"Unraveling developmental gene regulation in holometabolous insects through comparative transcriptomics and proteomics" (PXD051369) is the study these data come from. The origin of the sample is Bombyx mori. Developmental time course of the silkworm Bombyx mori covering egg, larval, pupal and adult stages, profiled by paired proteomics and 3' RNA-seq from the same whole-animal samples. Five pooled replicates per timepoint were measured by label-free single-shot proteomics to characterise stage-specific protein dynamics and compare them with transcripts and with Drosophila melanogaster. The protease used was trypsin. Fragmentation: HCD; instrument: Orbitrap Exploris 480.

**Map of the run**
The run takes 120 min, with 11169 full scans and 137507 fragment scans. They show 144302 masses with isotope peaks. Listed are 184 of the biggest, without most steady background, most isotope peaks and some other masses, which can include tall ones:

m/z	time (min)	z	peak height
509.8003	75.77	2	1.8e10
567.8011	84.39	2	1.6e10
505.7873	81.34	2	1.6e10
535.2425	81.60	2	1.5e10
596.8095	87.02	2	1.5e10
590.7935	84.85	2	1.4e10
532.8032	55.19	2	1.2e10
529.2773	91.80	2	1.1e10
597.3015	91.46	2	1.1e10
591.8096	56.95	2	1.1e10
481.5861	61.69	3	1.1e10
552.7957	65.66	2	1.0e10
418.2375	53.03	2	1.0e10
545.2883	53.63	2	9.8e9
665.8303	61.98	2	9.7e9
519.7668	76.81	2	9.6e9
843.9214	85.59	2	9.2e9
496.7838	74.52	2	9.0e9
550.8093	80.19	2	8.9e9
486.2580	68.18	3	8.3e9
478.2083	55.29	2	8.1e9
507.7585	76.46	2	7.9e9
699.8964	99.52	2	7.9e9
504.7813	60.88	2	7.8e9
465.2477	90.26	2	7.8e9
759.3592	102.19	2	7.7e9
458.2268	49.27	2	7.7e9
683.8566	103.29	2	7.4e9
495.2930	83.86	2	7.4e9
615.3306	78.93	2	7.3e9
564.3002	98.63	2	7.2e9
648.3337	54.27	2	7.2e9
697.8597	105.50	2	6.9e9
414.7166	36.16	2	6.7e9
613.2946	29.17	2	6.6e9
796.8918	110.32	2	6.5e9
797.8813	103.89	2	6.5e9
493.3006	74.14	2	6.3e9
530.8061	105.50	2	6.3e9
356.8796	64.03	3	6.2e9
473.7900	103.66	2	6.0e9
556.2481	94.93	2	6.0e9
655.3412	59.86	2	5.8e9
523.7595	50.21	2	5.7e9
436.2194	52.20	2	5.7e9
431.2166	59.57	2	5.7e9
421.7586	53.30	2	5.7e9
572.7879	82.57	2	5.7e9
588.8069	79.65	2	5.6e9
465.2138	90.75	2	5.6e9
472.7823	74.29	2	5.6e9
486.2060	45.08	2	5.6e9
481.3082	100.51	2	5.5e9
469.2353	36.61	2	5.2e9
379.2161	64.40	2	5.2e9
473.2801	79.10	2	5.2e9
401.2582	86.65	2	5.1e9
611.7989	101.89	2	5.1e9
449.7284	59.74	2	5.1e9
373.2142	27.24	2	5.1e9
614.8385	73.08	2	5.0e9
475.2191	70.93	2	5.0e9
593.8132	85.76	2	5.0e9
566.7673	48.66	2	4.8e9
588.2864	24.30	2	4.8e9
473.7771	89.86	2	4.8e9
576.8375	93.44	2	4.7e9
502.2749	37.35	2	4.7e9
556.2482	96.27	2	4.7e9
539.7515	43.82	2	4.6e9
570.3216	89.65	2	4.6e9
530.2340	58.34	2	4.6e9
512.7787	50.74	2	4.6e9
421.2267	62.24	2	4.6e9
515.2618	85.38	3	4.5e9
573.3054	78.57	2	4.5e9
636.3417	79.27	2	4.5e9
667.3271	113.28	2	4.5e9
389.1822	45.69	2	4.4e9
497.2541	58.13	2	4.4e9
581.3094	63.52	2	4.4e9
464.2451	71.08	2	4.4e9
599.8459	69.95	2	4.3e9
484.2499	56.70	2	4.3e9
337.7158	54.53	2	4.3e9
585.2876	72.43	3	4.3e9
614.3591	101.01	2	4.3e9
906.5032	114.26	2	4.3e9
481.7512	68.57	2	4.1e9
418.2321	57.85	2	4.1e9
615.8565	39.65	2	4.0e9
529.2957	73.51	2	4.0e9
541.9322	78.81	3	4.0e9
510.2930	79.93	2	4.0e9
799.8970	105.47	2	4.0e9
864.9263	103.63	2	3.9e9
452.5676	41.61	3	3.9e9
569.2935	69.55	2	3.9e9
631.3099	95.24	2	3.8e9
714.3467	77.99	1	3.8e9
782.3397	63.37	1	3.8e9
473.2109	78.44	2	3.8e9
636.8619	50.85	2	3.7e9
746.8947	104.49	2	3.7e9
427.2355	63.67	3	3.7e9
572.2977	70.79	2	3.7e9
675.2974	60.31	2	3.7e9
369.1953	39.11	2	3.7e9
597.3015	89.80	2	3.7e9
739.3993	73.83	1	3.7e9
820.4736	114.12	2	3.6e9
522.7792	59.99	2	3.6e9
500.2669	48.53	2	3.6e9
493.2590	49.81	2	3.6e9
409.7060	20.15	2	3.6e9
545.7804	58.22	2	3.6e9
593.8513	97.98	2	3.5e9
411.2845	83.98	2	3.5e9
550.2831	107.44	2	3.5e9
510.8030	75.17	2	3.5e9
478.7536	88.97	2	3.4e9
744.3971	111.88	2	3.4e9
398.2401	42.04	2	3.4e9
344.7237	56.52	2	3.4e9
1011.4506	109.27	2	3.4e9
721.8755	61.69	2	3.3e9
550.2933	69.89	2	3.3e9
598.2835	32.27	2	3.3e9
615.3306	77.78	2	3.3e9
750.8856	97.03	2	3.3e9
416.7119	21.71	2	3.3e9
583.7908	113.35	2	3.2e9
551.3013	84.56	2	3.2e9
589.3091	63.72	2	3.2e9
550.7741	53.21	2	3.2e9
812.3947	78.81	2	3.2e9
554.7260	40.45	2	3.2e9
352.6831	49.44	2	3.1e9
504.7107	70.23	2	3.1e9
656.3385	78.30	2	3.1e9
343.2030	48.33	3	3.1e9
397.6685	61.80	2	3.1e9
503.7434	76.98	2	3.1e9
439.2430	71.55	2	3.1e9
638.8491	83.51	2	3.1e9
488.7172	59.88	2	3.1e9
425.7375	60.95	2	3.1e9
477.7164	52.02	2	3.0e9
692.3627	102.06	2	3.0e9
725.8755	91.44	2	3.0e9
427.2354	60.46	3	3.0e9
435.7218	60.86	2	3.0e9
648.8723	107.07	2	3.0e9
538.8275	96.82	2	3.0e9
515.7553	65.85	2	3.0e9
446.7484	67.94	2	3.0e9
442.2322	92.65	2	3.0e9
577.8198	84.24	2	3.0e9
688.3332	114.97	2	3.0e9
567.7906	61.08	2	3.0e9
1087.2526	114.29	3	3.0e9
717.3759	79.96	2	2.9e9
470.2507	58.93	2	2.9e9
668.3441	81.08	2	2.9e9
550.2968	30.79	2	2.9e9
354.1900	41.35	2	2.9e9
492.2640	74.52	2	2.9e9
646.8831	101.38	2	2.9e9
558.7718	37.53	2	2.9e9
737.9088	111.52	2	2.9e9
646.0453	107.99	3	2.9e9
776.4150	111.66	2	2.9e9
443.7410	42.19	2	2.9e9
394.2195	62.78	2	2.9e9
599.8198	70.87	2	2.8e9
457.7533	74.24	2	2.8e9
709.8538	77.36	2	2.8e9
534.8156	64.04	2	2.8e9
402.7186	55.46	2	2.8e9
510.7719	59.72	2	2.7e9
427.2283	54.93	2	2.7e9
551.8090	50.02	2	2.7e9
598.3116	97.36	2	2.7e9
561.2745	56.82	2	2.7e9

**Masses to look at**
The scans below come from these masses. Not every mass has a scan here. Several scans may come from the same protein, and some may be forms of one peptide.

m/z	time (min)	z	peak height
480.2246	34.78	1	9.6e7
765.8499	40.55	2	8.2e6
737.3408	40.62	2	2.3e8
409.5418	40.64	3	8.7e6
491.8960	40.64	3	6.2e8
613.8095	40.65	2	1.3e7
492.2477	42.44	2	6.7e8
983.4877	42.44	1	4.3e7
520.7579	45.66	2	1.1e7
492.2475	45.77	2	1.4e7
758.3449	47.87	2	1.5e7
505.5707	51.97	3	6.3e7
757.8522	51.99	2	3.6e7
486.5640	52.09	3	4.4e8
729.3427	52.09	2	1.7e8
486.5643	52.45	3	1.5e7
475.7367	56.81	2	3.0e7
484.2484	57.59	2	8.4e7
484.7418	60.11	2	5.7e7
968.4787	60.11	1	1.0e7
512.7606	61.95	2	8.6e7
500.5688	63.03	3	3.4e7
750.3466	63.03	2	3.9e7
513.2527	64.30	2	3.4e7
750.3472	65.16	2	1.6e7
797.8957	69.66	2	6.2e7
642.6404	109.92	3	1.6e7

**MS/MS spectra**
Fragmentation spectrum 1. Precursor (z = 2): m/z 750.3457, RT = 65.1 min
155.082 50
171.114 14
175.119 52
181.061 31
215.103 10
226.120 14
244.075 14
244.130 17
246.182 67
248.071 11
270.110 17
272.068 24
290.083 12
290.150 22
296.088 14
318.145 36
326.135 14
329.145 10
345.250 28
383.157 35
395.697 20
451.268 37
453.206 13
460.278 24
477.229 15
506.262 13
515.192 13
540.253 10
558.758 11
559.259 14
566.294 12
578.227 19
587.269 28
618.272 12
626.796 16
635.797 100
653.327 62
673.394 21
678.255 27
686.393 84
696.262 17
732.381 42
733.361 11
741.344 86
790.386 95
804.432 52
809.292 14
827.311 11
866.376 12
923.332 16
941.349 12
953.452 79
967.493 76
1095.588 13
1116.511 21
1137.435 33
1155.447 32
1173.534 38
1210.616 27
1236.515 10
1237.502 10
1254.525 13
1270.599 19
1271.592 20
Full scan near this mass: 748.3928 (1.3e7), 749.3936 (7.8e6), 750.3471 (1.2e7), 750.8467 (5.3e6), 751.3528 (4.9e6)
Best candidate: (+42.01)-SC(+57.02)DKYMNVDVVK (probable)
Fragment annotation: precursor-H2O^2 (741.344) | y8 (967.493) | y2 (246.182) | y7 (804.432) | b9-H2O (1137.435) | b9 (1155.447) | y3 (345.250) | b5-H2O (678.255) | y10 (1210.616) | b2-H2O (272.068) | y4 (460.278) | y6 (673.394) | b9^2 (578.227) | b5 (696.262) | b7-H2O (923.332) | b6-H2O (809.292) | y9 (1095.588) | b10 (1254.525) | b4-H2O (515.192) | b7 (941.349) | b2 (290.083) | b6 (827.311) | b10-H2O (1236.515) | internal NVD (329.145)

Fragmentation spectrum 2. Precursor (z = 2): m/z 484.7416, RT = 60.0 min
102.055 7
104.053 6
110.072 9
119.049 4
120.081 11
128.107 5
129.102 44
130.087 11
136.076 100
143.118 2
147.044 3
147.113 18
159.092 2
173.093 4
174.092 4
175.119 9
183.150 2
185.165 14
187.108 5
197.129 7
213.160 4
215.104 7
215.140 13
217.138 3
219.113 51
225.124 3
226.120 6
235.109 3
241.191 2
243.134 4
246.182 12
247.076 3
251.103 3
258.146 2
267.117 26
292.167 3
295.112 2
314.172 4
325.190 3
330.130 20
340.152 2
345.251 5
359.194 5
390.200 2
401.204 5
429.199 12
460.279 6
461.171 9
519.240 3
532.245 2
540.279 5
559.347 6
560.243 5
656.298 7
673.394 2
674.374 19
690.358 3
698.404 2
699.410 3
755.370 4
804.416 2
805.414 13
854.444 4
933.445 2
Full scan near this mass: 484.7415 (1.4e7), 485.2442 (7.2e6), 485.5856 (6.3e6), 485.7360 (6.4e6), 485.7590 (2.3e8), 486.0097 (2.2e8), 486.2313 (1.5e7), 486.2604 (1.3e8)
Compared with scan 1, this peptide measures about 531.21 Da lighter. The peaks in common include that scan's y2, y3 and y4.
Best candidate: YMN(+0.98)VDVVK (secure)
Fragment annotation: immonium Y (136.076) | y1-H2O (129.102) | a2 (267.117) | internal N(+0.98)VD (330.130) | y6 (674.374) | y1 (147.113) | y7 (805.414) | y2 (246.182) | internal N(+0.98)VDV (429.199) | y1-NH3 (130.087) | internal MN(+0.98)VD (461.171) | y5 (559.347) | immonium M (104.053) | y4 (460.279) | y3 (345.251) | internal VDV (314.172) | b2 (295.112)

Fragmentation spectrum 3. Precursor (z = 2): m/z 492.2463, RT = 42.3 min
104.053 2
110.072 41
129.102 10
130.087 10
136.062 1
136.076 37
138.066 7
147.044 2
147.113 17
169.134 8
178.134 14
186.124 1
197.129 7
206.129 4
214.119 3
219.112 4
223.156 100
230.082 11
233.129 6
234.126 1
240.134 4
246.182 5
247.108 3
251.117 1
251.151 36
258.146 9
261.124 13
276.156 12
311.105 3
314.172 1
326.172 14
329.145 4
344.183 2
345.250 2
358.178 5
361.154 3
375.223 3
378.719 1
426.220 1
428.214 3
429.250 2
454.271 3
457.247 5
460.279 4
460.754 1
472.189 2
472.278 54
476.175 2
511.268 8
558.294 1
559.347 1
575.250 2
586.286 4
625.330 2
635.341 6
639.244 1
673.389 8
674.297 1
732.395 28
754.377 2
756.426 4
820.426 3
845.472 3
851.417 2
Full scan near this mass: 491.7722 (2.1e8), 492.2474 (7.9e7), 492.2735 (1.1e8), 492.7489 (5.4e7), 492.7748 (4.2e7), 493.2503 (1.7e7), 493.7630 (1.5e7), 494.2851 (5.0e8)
Relative to scan 2, this peptide measures about 15.01 Da heavier. Recurring here: scan 2's y1, y2, y3, y4 and y5. Moved by the same mass: that scan's y7 to 820.426.
Best candidate: YM(+15.99)NVDVVK (secure)
Fragment annotation: immonium Y (136.076) | y1 (147.113) | y1-NH3 (130.087) | y1-H2O (129.102) | y6 (673.389) | y2 (246.182) | y7-CH4SO (756.426) | y4 (460.279) | y7 (820.426) | b2-CH4SO (247.108) | b2 (311.105) | b3-CH4SO (361.154) | immonium M (104.053) | y3 (345.250) | b5-CH4SO (575.250) | y5 (559.347) | b5 (639.244)
Further peaks fit a co-eluting peptide: HIPYPVEK [z=2] - b2 (251.151) | y2 (276.156) | y3 (375.223) | y4 (472.278) | b4 (511.268) | y5 (635.341) | y6 (732.395)

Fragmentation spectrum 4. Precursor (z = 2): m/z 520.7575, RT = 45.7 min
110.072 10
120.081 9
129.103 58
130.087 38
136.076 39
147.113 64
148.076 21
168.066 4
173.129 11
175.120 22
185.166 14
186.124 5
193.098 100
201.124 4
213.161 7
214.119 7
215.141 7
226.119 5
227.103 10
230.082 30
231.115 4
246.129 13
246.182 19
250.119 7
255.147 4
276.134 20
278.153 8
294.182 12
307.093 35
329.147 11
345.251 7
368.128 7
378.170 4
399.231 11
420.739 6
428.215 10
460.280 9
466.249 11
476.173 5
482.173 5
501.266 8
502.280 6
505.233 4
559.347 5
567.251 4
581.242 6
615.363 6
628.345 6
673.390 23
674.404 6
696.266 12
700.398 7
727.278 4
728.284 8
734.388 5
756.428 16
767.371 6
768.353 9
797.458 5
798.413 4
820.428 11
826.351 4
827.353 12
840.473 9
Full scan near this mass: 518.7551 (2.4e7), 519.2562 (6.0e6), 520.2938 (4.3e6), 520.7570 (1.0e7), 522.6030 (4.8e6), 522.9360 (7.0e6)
Compared with scan 3, this peptide measures about 57.02 Da heavier. The peaks in common include scan 3's y1, y2, y3, y4, y5, y6 and y7. Moved by the same mass: scan 3's b2 to 368.128, b5 to 696.266.
Best candidate: (+57.02)-YM(+15.99)NVDVVK (probable)
Fragment annotation: a1 (193.098) | y1 (147.113) | y1-H2O (129.103) | immonium Y (136.076) | y1-NH3 (130.087) | y6 (673.390) | y2 (246.182) | y7-CH4SO (756.428) | b5 (696.266) | y7 (820.428) | internal NVD (329.147) | internal NVDV (428.215) | y4 (460.280) | b2 (368.128) | internal NV (214.119) | y3 (345.251) | b4 (581.242) | b3 (482.173) | y5 (559.347) | internal NV-CO (186.124)

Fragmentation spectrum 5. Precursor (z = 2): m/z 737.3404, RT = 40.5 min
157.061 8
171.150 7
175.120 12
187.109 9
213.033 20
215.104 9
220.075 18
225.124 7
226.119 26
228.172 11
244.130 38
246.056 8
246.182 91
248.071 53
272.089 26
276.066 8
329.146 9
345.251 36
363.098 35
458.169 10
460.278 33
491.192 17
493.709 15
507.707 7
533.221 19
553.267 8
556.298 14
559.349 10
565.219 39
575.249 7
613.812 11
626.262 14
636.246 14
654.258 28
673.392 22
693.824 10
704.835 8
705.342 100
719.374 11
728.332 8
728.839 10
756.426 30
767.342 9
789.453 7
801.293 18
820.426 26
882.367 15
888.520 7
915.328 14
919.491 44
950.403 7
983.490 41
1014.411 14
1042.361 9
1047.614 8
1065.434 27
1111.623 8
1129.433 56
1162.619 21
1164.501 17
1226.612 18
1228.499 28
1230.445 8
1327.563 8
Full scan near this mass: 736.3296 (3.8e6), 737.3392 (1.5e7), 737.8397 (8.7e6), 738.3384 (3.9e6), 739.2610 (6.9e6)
Relative to scan 4, this peptide measures about 433.17 Da heavier. Recurring here: that scan's y2, y3, y4, y5, y6 and y7. Moved by the same mass: scan 4's b2 to 801.293 (b6 here), b3 to 915.328 (b7 here), b4 to 1014.411 (b8 here), b5 to 1129.433 (b9 here).
Best candidate: SC(+57.02)DKYM(+15.99)NVDVVK (secure)
Fragment annotation: precursor-CH4SO^2 (705.342) | y2 (246.182) | b9 (1129.433) | b2 (248.071) | y8-CH4SO (919.491) | y8 (983.490) | b9^2 (565.219) | internal DK (244.130) | y3 (345.251) | b3 (363.098) | y4 (460.278) | y7-CH4SO (756.426) | b5 (654.258) | b10 (1228.499) | b9-CH4SO (1065.434) | y7 (820.426) | y6 (673.392) | y10-CH4SO (1162.619) | b6 (801.293) | y10 (1226.612) | a2 (220.075) | b4 (491.192) | b10-CH4SO (1164.501) | y9^2 (556.298) | b5-H2O (636.246) | a5 (626.262) | b7 (915.328) | b8 (1014.411) | y10^2 (613.812) | y2-H2O (228.172) | y5 (559.349) | precursor-H2O^2 iso1 (728.839) | y11^2 (693.824) | b7^2 (458.169) | internal VD-CO (187.109) | internal VD (215.104) | internal NVD (329.146) | internal C(+57.02)D (276.066) | precursor-H2O^2 (728.332) | b11 (1327.563) | b8-CH4SO (950.403) | b8^2 (507.707)

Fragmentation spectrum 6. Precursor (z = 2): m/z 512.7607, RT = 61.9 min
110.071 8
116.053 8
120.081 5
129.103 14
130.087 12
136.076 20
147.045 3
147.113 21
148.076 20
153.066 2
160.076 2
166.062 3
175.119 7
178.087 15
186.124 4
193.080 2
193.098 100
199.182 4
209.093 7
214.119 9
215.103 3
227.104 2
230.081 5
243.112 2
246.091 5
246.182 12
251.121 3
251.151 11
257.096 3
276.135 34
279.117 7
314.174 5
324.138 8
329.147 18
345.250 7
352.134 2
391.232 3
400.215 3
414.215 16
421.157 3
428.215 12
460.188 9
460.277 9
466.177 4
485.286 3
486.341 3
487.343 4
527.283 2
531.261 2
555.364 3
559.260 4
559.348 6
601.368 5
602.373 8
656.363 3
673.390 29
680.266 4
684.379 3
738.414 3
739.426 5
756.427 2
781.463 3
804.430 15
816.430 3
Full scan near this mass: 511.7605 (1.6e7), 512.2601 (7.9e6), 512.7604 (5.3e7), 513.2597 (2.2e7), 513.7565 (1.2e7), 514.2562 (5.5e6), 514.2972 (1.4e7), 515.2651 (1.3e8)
Relative to scan 4, the neutral mass is about 15.99 Da lighter. Recurring here: that scan's y1, y2, y3, y4, y5 and y6. Shifted by that mass: scan 4's b2 to 352.134, b3 to 466.177, b5 to 680.266, y7 to 804.430.
Best candidate: (+57.02)-YMNVDVVK (probable)
Fragment annotation: a1 (193.098) | y6 (673.390) | y1 (147.113) | immonium Y (136.076) | internal NVD (329.147) | y7 (804.430) | y1-H2O (129.103) | internal NVDV (428.215) | y1-NH3 (130.087) | y2 (246.182) | internal NV (214.119) | y4 (460.277) | internal MNVD (460.188) | a2 (324.138) | y3 (345.250) | y5 (559.348) | internal MN (246.091) | internal VDV (314.174) | b3 (466.177) | internal NV-CO (186.124) | b5 (680.266) | internal VD (215.103) | y6-NH3 (656.363) | b2 (352.134)

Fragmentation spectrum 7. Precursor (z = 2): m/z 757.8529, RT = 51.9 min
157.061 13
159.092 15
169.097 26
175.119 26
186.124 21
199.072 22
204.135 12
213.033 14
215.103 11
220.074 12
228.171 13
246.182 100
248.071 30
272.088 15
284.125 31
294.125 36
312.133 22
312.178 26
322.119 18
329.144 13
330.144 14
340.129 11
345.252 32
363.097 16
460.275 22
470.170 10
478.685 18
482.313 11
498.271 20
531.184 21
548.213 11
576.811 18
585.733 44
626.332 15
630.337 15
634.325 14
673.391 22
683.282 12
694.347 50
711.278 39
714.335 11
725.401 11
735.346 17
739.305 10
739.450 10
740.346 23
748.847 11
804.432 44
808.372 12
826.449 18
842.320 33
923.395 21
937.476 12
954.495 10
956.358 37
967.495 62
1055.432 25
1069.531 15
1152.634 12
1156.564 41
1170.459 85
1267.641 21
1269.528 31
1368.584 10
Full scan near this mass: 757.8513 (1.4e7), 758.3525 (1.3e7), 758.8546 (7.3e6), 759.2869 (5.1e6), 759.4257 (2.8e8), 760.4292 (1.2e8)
Relative to scan 1, this peptide measures about 15.01 Da heavier. The peaks in common include that scan's y2, y3, y4, y6, y7 and y8. Shifted by that mass, divided by the ion's charge: that scan's b5 to 711.278, b6 to 842.320, b7 to 956.358, b9 to 1170.459, b9^2 to 585.733.
Best candidate: SC(+57.02)DK(+57.02)YMNVDVVK (favoured)
Fragment annotation: y2 (246.182) | b9 (1170.459) | y8 (967.495) | b9^2 (585.733) | y7 (804.432) | b5 (711.278) | b7 (956.358) | b6 (842.320) | y3 (345.252) | b10 (1269.528) | b2 (248.071) | b8 (1055.432) | y4 (460.275) | y6 (673.391) | b4-NH3 (531.184) | y10 (1267.641) | y9^2 (576.811) | b7^2 (478.685) | b3 (363.097) | y10^2 (634.325) | y2-H2O (228.171) | internal NVD (329.144) | a2 (220.074) | a5 (683.282) | y11^2 (714.335) | b4 (548.213) | precursor-H2O^2 (748.847) | internal VD (215.103) | b7-NH3^2 (470.170)

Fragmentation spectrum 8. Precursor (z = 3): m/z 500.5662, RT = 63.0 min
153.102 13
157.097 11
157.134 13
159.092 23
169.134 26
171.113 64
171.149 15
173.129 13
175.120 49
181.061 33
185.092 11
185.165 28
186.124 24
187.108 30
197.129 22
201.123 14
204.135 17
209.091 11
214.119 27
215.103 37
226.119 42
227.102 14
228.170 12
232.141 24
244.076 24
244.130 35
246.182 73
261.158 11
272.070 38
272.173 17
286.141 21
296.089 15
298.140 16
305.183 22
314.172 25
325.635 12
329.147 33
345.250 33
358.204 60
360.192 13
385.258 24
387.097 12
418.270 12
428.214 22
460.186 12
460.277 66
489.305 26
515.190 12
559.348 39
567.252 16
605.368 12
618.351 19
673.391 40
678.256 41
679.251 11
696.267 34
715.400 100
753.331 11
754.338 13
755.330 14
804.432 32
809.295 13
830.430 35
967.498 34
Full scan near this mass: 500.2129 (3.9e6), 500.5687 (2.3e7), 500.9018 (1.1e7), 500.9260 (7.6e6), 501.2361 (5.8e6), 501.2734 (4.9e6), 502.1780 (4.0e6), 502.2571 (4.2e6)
Same neutral mass as scan 1, at another charge, but 2 min earlier. The peaks in common include that scan's b5, y2, y3, y4, y6, y7 and y8.
Best candidate: (+42.01)-SC(+57.02)DKYMNVDVVK (probable)
Fragment annotation: y2 (246.182) | y4 (460.277) | b5-H2O (678.256) | y6 (673.391) | y5 (559.348) | b2-H2O (272.070) | b5 (696.267) | y8 (967.498) | internal NVD (329.147) | y3 (345.250) | y7 (804.432) | internal VDV (314.172) | internal NVDV (428.214) | y3^2 (173.129) | b6-H2O (809.295) | b3-H2O (387.097) | b4-H2O (515.190) | internal MNVD (460.186) | y2-H2O (228.170)

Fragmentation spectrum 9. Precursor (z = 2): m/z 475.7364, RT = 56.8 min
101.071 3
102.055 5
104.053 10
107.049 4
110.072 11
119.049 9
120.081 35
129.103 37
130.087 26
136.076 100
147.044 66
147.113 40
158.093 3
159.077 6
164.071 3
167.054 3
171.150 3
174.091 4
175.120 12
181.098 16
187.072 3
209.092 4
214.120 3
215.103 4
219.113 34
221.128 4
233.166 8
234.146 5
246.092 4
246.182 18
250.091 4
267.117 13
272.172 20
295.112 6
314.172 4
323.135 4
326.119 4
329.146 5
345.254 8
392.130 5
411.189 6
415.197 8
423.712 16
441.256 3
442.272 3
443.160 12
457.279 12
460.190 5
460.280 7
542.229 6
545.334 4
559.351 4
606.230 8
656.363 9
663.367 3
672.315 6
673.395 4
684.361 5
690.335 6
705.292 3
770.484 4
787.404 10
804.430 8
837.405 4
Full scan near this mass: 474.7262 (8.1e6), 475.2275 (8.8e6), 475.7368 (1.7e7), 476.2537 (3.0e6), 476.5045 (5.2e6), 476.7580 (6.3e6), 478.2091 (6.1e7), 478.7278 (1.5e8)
Against scan 6, the neutral mass is about 74.05 Da lighter. Shared peaks include that scan's y1, y2, y3, y4 and y5. Shifted by that mass: scan 6's b3 to 392.130, b5 to 606.230.
Best candidate: YMN(-17.03)VDVVK (favoured)
Fragment annotation: immonium Y (136.076) | y1 (147.113) | y1-H2O (129.103) | y1-NH3 (130.087) | y2 (246.182) | a2 (267.117) | internal MN(-17.03)VD (443.160) | y7 (787.404) | immonium M (104.053) | y6 (656.363) | b5 (606.230) | y3 (345.254) | y4 (460.280) | internal N(-17.03)VDV (411.189) | b2 (295.112) | b3 (392.130) | internal VDV (314.172) | y5 (559.351) | b6 (705.292) | y4-H2O (442.272)

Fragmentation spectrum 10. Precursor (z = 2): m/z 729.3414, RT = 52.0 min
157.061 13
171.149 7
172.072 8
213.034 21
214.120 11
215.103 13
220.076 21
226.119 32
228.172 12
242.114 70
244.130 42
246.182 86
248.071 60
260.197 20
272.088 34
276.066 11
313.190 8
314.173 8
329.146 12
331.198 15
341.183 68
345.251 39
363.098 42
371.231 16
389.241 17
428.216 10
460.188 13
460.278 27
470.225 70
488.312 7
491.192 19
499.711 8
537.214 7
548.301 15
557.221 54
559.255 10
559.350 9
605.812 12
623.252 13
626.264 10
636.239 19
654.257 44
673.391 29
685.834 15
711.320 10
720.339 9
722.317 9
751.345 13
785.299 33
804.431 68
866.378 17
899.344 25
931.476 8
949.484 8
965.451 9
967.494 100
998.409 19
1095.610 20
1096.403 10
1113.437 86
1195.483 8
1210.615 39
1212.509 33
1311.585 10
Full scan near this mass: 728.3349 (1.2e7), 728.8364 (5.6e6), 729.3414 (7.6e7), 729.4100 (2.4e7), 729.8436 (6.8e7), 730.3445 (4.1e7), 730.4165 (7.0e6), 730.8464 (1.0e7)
Relative to scan 5, the neutral mass is about 16.00 Da lighter. Shared peaks include that scan's b3, b4, b5, y2, y3, y4, y5 and y6. Shifted by that mass, divided by the ion's charge: scan 5's b6 to 785.299, b7 to 899.344, b8 to 998.409, b8^2 to 499.711, b9 to 1113.437.
Best candidate: SC(+57.02)DKYMNVDVVK (secure)
Fragment annotation: y8 (967.494) | b9 (1113.437) | y2 (246.182) | y7 (804.431) | b2 (248.071) | b9^2 (557.221) | b5 (654.257) | b3 (363.098) | internal DK (244.130) | y10 (1210.615) | y3 (345.251) | b10 (1212.509) | b6 (785.299) | y6 (673.391) | y4 (460.278) | b7 (899.344) | a2 (220.076) | b8 (998.409) | b4 (491.192) | y9^2 (548.301) | y11^2 (685.834) | internal MNVD (460.188) | internal VD (215.103) | y10^2 (605.812) | internal NVD (329.146) | y2-H2O (228.172) | internal NV (214.120) | internal C(+57.02)D (276.066) | a5 (626.264) | b11 (1311.585) | b9-NH3 (1096.403) | internal NVDV (428.216) | precursor-H2O^2 (720.339) | y5 (559.350) | internal VDV (314.173) | b10-NH3 (1195.483) | b8^2 (499.711) | y8-H2O (949.484)

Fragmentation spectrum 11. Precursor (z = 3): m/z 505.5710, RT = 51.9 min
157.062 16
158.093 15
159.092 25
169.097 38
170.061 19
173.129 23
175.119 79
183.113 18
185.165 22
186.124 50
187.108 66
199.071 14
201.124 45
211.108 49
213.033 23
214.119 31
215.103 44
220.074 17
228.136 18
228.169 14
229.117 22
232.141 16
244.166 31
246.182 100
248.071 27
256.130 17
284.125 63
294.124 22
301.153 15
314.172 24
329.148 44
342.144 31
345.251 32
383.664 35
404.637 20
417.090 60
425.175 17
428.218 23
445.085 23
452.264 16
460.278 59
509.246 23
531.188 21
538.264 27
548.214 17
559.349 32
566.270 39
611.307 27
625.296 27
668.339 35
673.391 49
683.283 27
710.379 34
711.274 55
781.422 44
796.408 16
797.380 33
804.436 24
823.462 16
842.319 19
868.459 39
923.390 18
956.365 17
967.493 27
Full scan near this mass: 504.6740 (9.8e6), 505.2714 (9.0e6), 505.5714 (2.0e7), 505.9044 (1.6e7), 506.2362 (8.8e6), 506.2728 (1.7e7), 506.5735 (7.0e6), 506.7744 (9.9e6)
Compared with scan 10, this peptide measures about 57.02 Da heavier. Shared peaks include that scan's b2, y2, y3, y4, y5, y6, y7 and y8. Moved by the same mass: scan 10's b4 to 548.214, b5 to 711.274, b6 to 842.319, b7 to 956.365.
Best candidate: SC(+57.02)DK(+57.02)YMNVDVVK (uncertain) / (+57.02)-SC(+57.02)DKYMNVDVVK (outside chance) / SC(+57.02)D(+57.02)KYMNVDVVK (outside chance)
Fragment annotation for the leading candidate: y2 (246.182) | y4 (460.278) | b5 (711.274) | y6 (673.391) | internal NVD (329.148) | y3 (345.251) | y5 (559.349) | y8 (967.493) | b2 (248.071) | a5 (683.283) | y7 (804.436) | internal VDV (314.172) | internal NVDV (428.218) | y3^2 (173.129) | b4-NH3 (531.188) | b6 (842.319) | a2 (220.074) | b4 (548.214) | b7 (956.365)

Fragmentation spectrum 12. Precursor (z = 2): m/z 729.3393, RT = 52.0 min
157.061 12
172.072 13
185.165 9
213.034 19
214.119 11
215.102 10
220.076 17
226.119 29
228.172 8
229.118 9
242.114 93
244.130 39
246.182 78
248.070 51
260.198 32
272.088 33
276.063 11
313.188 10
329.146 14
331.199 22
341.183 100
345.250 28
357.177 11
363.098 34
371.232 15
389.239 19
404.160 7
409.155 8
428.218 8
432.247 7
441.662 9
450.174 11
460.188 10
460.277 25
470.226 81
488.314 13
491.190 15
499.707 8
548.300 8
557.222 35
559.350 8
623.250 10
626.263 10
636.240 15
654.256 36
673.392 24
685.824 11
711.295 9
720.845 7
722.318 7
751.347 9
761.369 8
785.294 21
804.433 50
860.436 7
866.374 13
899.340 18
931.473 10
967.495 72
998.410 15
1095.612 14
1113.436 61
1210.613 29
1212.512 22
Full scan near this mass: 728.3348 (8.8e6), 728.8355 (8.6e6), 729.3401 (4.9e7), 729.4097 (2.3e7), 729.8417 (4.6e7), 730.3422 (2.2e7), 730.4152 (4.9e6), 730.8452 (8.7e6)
The same precursor as scan 10 and at about the same time. Recurring here: scan 10's y4, y5, y6, y7, y8, y9^2, y10 and y11^2.
Best candidate: SC(+57.02)DKYMNVDVVK (probable)
Fragment annotation: y2 (246.182) | y8 (967.495) | b9 (1113.436) | b2 (248.070) | y7 (804.433) | internal DK (244.130) | b5 (654.256) | b9^2 (557.222) | b3 (363.098) | y10 (1210.613) | y3 (345.250) | y4 (460.277) | y6 (673.392) | b10 (1212.512) | b6 (785.294) | b7 (899.340) | a2 (220.076) | b4 (491.190) | b5-H2O (636.240) | b8 (998.410) | internal NVD (329.146) | b7^2 (450.174) | y11^2 (685.824) | internal C(+57.02)D (276.063) | internal NV (214.119) | internal VD (215.102) | a5 (626.263) | internal MNVD (460.188) | b7-NH3^2 (441.662) | y9^2 (548.300) | internal YMN (409.155) | y5 (559.350) | y2-H2O (228.172) | internal NVDV (428.218) | b8^2 (499.707) | internal C(+57.02)DK (404.160)

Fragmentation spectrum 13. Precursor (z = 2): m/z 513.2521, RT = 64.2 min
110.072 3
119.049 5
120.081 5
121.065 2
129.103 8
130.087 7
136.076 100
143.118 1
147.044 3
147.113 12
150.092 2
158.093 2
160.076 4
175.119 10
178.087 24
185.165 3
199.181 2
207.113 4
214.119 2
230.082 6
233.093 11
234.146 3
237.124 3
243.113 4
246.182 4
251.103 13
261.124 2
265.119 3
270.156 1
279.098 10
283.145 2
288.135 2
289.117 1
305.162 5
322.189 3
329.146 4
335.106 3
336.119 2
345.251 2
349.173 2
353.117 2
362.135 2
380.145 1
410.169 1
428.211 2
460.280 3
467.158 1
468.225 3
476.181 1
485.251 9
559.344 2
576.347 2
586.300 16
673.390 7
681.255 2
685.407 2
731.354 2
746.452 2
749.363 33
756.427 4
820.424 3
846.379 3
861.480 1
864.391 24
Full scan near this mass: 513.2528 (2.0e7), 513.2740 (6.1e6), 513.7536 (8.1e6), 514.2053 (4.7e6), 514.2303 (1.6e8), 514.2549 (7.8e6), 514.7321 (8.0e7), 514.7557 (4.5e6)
Relative to scan 4, this peptide measures about 15.01 Da lighter. The peaks in common include scan 4's y1, y2, y3, y4, y5, y6 and y7. Shifted by that mass: scan 4's b2 to 353.117, b3 to 467.158, b5 to 681.255.
Best candidate: (+42.01)-YM(+15.99)NVDVVK (favoured)
Fragment annotation: immonium Y (136.076) | a1 (178.087) | y1 (147.113) | y1-H2O (129.103) | y1-NH3 (130.087) | y6 (673.390) | y2 (246.182) | y7-CH4SO (756.427) | internal NVD (329.146) | y4 (460.280) | y7 (820.424) | b2-H2O (335.106) | internal NVDV (428.211) | internal NV (214.119) | y3 (345.251) | b5 (681.255) | y5 (559.344) | b2 (353.117) | b3 (467.158) | b2-CH4SO (289.117) | internal M(+15.99)NVD (476.181)

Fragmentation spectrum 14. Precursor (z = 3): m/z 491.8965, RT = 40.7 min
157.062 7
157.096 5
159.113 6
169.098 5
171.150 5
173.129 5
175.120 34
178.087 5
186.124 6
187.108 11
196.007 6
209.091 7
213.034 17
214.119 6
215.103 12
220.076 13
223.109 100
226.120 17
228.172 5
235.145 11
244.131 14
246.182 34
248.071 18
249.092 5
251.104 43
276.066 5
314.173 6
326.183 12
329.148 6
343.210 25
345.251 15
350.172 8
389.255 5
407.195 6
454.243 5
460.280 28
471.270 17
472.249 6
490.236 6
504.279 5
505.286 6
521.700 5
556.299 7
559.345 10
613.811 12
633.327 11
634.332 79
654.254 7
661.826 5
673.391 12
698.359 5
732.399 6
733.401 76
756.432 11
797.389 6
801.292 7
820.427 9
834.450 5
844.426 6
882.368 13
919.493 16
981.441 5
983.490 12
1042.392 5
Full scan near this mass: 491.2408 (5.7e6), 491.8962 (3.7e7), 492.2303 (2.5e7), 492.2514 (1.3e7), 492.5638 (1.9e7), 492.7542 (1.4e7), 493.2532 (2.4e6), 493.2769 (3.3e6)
The same neutral mass as scan 5, at another charge and at about the same time. The peaks in common include scan 5's y3, y4, y5, y6, y7, y8, y9^2 and y10^2.
Best candidate: SC(+57.02)DKYM(+15.99)NVDVVK (secure)
Fragment annotation: y2 (246.182) | y4 (460.280) | b2 (248.071) | y8-CH4SO (919.493) | y3 (345.251) | a2 (220.076) | y6 (673.391) | y8 (983.490) | y10^2 (613.811) | y7-CH4SO (756.432) | y5 (559.345) | y7 (820.427) | b5 (654.254) | y9^2 (556.299) | b6 (801.292) | internal NVD (329.148) | internal DKY (407.195) | internal VDV (314.173) | y3^2 (173.129) | y2-H2O (228.172)

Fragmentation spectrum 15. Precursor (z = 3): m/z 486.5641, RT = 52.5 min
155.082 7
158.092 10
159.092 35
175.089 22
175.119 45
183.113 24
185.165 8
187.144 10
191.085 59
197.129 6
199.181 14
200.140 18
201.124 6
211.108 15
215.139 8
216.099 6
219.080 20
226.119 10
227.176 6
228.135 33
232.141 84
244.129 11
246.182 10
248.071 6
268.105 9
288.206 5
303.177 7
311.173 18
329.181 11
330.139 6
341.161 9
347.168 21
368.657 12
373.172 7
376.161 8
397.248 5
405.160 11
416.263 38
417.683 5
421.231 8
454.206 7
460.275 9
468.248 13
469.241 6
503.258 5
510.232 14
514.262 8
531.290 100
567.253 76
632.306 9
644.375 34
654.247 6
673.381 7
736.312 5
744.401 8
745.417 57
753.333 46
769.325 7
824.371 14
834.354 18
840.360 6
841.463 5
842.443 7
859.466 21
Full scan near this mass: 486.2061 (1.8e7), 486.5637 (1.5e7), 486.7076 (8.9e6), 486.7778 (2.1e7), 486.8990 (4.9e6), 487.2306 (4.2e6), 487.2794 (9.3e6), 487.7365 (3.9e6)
The same neutral mass as scan 10, in a different charge state and at about the same time. Recurring here: that scan's b2, b5, y2, y4 and y6.
Best candidate: SC(+57.02)DKYMNVDVVK (probable)
Fragment annotation: y2 (246.182) | y4 (460.275) | y6 (673.381) | b5 (654.247) | b2 (248.071)

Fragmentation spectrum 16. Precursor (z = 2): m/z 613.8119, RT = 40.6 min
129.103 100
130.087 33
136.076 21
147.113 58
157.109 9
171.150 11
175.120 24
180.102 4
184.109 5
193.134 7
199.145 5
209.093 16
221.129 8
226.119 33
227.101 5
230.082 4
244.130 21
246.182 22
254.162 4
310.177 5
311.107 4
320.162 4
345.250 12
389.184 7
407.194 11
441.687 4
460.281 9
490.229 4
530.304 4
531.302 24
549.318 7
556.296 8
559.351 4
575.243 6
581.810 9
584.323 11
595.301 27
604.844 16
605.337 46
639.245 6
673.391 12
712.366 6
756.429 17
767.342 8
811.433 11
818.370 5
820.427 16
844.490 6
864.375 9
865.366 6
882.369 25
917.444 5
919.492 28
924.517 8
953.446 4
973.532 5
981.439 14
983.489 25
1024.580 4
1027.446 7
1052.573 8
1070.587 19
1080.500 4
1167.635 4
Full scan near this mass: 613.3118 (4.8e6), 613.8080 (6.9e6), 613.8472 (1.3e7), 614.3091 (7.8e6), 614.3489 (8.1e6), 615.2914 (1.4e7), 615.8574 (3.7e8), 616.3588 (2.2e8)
Compared with scan 4, the neutral mass is about 186.11 Da heavier. Shared peaks include scan 4's y1, y2, y3, y4, y5, y6 and y7. Moved by the same mass: that scan's b4 to 767.342 (b6 here), b5 to 882.369 (b7 here).
Best candidate: DKYM(+15.99)NVDVVK (secure)
Fragment annotation: y1-H2O (129.103) | y1 (147.113) | y1-NH3 (130.087) | b2-H2O (226.119) | y8-CH4SO (919.492) | y8 (983.489) | b7 (882.369) | y2 (246.182) | immonium Y (136.076) | b2 (244.130) | y7-CH4SO (756.429) | y7 (820.427) | b8 (981.439) | y6 (673.391) | y3 (345.250) | b3 (407.194) | internal VV-CO (171.150) | y4 (460.281) | precursor-CH4SO^2 (581.810) | y9^2 (556.296) | b6 (767.342) | b3-H2O (389.184) | b7-CH4SO (818.370) | b8-CH4SO (917.444) | b2-NH3 (227.101) | internal VV (199.145) | a8 (953.446) | internal YM(+15.99) (311.107) | b7^2 (441.687) | b4-CH4SO (490.229) | y5 (559.351) | b9 (1080.500)

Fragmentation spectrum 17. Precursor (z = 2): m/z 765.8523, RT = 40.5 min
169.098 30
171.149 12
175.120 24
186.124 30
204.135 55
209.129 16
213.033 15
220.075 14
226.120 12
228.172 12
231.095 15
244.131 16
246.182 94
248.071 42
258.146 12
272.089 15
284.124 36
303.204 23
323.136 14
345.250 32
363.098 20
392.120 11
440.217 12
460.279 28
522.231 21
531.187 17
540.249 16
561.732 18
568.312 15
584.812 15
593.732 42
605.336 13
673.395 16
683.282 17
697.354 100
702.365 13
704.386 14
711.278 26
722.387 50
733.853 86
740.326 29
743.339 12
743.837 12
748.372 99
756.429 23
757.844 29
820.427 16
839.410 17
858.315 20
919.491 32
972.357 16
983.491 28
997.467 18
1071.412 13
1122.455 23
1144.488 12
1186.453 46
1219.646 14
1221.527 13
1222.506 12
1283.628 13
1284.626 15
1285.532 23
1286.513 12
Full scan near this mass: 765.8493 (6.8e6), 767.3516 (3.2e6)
Against scan 14, this peptide measures about 57.02 Da heavier. The peaks in common include scan 14's b2, y2, y3, y4, y6, y7 and y8. Shifted by that mass, divided by the ion's charge: scan 14's b5 to 711.278, b6 to 858.315, y9^2 to 584.812.
Best candidate: SC(+57.02)DK(+57.02)YM(+15.99)NVDVVK (favoured)
Fragment annotation: y2 (246.182) | precursor-CH4SO^2 (733.853) | b9 (1186.453) | b2 (248.071) | b9^2 (593.732) | y8-CH4SO (919.491) | y3 (345.250) | y8 (983.491) | y4 (460.279) | b5 (711.278) | y7-CH4SO (756.429) | b9-CH4SO (1122.455) | b10 (1285.532) | b3 (363.098) | b6 (858.315) | a5 (683.282) | b4-NH3 (531.187) | b7 (972.357) | y7 (820.427) | y6 (673.395) | y10 iso1 (1284.626) | y9^2 (584.812) | a2 (220.075) | y10 (1283.628) | b10-CH4SO (1221.527) | y2-H2O (228.172)

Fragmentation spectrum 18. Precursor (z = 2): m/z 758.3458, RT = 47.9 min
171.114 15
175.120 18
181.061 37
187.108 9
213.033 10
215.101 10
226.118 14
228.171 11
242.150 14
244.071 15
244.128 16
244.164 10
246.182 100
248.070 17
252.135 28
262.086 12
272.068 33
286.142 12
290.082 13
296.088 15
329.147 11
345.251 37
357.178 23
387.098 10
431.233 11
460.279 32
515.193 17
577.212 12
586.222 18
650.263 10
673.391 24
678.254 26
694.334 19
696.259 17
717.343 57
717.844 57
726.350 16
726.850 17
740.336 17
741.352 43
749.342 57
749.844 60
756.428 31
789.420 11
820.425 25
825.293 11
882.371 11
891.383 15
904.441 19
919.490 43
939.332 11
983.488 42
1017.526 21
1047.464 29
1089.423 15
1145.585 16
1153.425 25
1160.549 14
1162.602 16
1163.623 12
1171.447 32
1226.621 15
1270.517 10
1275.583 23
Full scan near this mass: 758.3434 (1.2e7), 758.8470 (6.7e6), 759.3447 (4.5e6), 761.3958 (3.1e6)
Relative to scan 1, this peptide measures about 16.00 Da heavier. Recurring here: that scan's b2, b5, y2, y3, y4 and y6. Shifted by that mass, divided by the ion's charge: that scan's b9 to 1171.447, b9^2 to 586.222, b10 to 1270.517, y7 to 820.425, y8 to 983.488.
Best candidate: (+42.01)-SC(+57.02)DKYM(+15.99)NVDVVK (probable)
Fragment annotation: y2 (246.182) | precursor-NH3^2 (749.844) | precursor-H2O^2 (749.342) | y8-CH4SO (919.490) | y8 (983.488) | y3 (345.251) | b2-H2O (272.068) | y4 (460.279) | b9 (1171.447) | y7-CH4SO (756.428) | b5-H2O (678.254) | y7 (820.425) | b9-H2O (1153.425) | y6 (673.391) | b9^2 (586.222) | precursor-CH4SO^2 iso1 (726.850) | b5 (696.259) | b4-H2O (515.193) | internal DK (244.128) | precursor-CH4SO^2 (726.350) | y10 (1226.621) | b2 (290.082) | a2 (262.086) | b9-H2O^2 (577.212) | b7-H2O (939.332) | y2-H2O (228.171) | internal NVD (329.147) | b6-H2O (825.293) | b3-H2O (387.098) | b10 (1270.517)

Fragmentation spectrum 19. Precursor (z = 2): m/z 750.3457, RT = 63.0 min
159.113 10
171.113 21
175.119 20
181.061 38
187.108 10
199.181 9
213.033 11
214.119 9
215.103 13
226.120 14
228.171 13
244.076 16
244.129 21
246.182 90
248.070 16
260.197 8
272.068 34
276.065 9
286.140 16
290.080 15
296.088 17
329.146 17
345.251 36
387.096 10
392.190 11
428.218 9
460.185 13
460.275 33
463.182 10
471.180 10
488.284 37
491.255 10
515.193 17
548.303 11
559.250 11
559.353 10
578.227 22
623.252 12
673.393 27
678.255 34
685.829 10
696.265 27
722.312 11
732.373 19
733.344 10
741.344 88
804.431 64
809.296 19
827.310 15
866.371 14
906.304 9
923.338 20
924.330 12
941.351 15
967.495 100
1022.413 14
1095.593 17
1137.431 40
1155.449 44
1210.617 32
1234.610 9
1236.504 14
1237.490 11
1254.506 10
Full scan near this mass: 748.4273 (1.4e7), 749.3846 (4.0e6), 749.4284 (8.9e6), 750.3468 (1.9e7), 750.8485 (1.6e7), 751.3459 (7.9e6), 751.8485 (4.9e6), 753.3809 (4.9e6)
The same precursor as scan 1, but 2 min earlier. The peaks in common include scan 1's y2, y3, y4, y6, y7, y8, y9 and y10.
Best candidate: (+42.01)-SC(+57.02)DKYMNVDVVK (probable)
Fragment annotation: y8 (967.495) | y2 (246.182) | precursor-H2O^2 (741.344) | y7 (804.431) | b9 (1155.449) | b9-H2O (1137.431) | y3 (345.251) | b5-H2O (678.255) | b2-H2O (272.068) | y4 (460.275) | y10 (1210.617) | y6 (673.393) | b5 (696.265) | b9^2 (578.227) | internal DK (244.129) | b7-H2O (923.338) | b6-H2O (809.296) | b4-H2O (515.193) | internal NVD (329.146) | y9 (1095.593) | internal C(+57.02)D-CO (248.070) | b7 (941.351) | b2 (290.080) | b6 (827.310) | b10-H2O (1236.504) | b8-H2O (1022.413) | internal MNVD (460.185) | internal VD (215.103) | y2-H2O (228.171) | b7-NH3 (924.330) | b10-NH3 (1237.490) | y9^2 (548.303) | y11^2 (685.829) | b10 (1254.506) | internal VD-CO (187.108) | y5 (559.353) | b7^2 (471.180) | b3-H2O (387.096) | internal NV (214.119) | internal C(+57.02)D (276.065) | internal NVDV (428.218)

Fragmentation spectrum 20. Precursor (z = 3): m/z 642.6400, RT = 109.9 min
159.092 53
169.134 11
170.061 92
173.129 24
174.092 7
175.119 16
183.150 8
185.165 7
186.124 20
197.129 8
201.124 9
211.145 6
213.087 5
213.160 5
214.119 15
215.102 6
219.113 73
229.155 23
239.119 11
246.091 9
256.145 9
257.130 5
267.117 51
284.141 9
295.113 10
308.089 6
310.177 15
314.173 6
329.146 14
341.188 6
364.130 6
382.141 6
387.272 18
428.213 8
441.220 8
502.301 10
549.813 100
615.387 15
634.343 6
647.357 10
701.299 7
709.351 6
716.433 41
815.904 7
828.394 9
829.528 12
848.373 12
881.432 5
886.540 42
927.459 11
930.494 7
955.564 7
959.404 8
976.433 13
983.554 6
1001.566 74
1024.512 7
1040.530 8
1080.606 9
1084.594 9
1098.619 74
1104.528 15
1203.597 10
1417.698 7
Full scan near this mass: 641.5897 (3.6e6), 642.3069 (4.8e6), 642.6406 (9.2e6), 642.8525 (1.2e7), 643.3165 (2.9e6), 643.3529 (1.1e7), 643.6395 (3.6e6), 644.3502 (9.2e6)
Best candidate: YMNVDVVKQFMEMYK via the M+1 peak (secure)
Fragment annotation: a2 (267.117) | y2 (310.177) | y8 (1104.528) | y7 (976.433) | y6 (848.373) | b2 (295.113) | y9 (1203.597) | y7-NH3 (959.404) | y3 (441.220) | y13^2 (815.904) | y5 (701.299) | y11 (1417.698) | y11^2 (709.351) | y14^2 (881.432)

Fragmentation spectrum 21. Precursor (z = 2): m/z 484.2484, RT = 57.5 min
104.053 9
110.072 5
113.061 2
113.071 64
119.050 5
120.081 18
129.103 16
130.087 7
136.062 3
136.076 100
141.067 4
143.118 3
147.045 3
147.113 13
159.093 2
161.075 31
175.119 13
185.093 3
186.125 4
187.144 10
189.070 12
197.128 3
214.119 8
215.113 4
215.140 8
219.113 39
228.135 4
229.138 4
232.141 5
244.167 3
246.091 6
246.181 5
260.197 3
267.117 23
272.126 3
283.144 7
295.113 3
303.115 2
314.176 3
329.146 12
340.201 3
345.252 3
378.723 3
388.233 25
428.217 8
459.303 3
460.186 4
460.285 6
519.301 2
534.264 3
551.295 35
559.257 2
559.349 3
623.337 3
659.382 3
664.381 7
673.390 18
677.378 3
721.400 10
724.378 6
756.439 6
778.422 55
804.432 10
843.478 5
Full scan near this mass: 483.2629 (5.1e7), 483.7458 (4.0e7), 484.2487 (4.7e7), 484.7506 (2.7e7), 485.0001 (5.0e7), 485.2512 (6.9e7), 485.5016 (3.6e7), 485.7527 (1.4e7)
Compared with scan 6, this peptide measures about 57.02 Da lighter. The peaks in common include scan 6's y1, y2, y3, y4, y5, y6 and y7. Moved by the same mass: scan 6's b2 to 295.113.
Best candidate: YMNVDVVK (secure)
Fragment annotation: immonium Y (136.076) | a2 (267.117) | y6 (673.390) | y1-H2O (129.103) | y1 (147.113) | internal NVD (329.146) | y7 (804.432) | immonium M (104.053) | internal NVDV (428.217) | y1-NH3 (130.087) | y4 (460.285) | y2 (246.181) | internal MNVD (460.186) | b2 (295.113) | y5 (559.349) | y3 (345.252)
Further peaks fit a co-eluting peptide: GMGGLYGVGR [z=2] - y1 (175.119) | b2 (189.070) | y2 (232.141) | b3 (246.091) | b4 (303.115) | y4 (388.233) | y5 (551.295) | y6 (664.381) | y7 (721.400) | y8 (778.422)

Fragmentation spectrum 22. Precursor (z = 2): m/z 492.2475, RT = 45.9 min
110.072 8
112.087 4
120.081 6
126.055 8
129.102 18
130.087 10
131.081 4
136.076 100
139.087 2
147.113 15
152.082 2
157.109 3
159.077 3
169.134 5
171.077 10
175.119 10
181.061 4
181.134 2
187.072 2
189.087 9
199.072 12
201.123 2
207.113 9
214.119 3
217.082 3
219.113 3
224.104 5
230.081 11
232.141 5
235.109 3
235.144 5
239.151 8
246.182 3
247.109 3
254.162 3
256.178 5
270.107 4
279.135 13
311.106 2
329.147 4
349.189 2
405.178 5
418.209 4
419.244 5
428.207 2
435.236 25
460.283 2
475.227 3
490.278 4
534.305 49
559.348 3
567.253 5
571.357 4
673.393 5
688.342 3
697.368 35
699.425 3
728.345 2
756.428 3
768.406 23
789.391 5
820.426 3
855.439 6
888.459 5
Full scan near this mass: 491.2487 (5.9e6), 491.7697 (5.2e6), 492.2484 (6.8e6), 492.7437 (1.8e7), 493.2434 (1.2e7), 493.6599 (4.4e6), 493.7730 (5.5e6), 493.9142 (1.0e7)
The same precursor as scan 3, but 4 min later. Recurring here: scan 3's b2, y1, y2, y4, y5, y6 and y7.
Best candidate: YM(+15.99)NVDVVK (secure)
Fragment annotation: immonium Y (136.076) | y1-H2O (129.102) | y1 (147.113) | y1-NH3 (130.087) | y6 (673.393) | internal NVD (329.147) | y2 (246.182) | y5 (559.348) | b2-CH4SO (247.109) | y7 (820.426) | y7-CH4SO (756.428) | y4 (460.283) | b2 (311.106)

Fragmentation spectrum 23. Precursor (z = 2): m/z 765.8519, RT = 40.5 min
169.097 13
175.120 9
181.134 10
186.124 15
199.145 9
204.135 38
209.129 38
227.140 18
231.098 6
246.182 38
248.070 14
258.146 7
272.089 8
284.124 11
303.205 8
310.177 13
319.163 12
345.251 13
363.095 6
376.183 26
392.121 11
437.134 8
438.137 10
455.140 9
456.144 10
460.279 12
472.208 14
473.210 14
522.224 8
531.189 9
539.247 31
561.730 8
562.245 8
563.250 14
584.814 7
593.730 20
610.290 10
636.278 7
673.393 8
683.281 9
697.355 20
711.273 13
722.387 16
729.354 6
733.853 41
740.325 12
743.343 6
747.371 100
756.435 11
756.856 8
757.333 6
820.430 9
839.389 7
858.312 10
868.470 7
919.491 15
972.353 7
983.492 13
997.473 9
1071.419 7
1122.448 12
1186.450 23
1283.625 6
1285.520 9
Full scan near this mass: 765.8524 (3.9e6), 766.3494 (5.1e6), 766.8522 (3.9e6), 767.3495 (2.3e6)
Relative to scan 14, the neutral mass is about 57.02 Da heavier. Shared peaks include scan 14's b2, y2, y3, y4, y6, y7 and y8. Moved by the same mass, divided by the ion's charge: scan 14's b5 to 711.273, b6 to 858.312, y9^2 to 584.814.
Best candidate: SC(+57.02)DK(+57.02)YM(+15.99)NVDVVK (favoured)
Fragment annotation: precursor-CH4SO^2 (733.853) | y2 (246.182) | b9 (1186.450) | b9^2 (593.730) | y8-CH4SO (919.491) | b2 (248.070) | y8 (983.492) | y3 (345.251) | b5 (711.273) | b9-CH4SO (1122.448) | y4 (460.279) | b6 (858.312) | y7 (820.430) | a5 (683.281) | b10 (1285.520) | b4-NH3 (531.189) | precursor-H2O^2 (756.856) | y6 (673.393) | b8 (1071.419) | y9^2 (584.814) | b7 (972.353) | precursor-NH3^2 (757.333) | b3 (363.095) | y10 (1283.625)

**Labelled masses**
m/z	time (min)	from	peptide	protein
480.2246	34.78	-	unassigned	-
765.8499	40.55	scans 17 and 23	SC(+57.02)DK(+57.02)YM(+15.99)NVDVVK (uncertain)	SP1, if the peptide is right
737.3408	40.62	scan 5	SC(+57.02)DKYM(+15.99)NVDVVK	SP1
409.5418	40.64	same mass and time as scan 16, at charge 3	DKYM(+15.99)NVDVVK	SP1
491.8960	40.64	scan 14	SC(+57.02)DKYM(+15.99)NVDVVK	SP1
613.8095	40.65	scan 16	DKYM(+15.99)NVDVVK	SP1
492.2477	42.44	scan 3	YM(+15.99)NVDVVK	SP1
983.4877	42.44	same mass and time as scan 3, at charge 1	YM(+15.99)NVDVVK	SP1
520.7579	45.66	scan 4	(+57.02)-YM(+15.99)NVDVVK	SP1
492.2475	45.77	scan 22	YM(+15.99)NVDVVK	SP1
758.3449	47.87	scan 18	(+42.01)-SC(+57.02)DKYM(+15.99)NVDVVK	SP1
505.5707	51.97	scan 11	SC(+57.02)DK(+57.02)YMNVDVVK (uncertain)	SP1, if the peptide is right
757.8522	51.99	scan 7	SC(+57.02)DK(+57.02)YMNVDVVK (uncertain)	SP1, if the peptide is right
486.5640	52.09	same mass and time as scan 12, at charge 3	SC(+57.02)DKYMNVDVVK	SP1
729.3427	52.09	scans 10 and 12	SC(+57.02)DKYMNVDVVK	SP1
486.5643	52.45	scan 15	SC(+57.02)DKYMNVDVVK	SP1
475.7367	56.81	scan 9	YMN(-17.03)VDVVK (uncertain)	SP1, if the peptide is right
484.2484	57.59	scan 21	YMNVDVVK	SP1
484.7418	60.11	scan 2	YMN(+0.98)VDVVK	SP1
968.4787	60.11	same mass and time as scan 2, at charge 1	YMN(+0.98)VDVVK	SP1
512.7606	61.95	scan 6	(+57.02)-YMNVDVVK	SP1
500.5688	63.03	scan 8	(+42.01)-SC(+57.02)DKYMNVDVVK	SP1
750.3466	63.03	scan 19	(+42.01)-SC(+57.02)DKYMNVDVVK	SP1
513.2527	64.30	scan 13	(+42.01)-YM(+15.99)NVDVVK (uncertain)	SP1, if the peptide is right
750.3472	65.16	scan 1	(+42.01)-SC(+57.02)DKYMNVDVVK	SP1
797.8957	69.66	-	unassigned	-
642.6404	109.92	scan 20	YMNVDVVKQFMEMYK via the M+1 peak	SP1

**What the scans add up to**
- Scans 1, 2, 3, 4, 5, 6, 8, 10, 12, 14, 15, 16, 18, 19, 20, 21 and 22: 4 peptides of Sex-specific storage-protein 1 (SP1, P09179). These scans cover residues 72-90 of its 747 residues. Scans 7, 9, 11, 13, 17 and 23 may belong here too.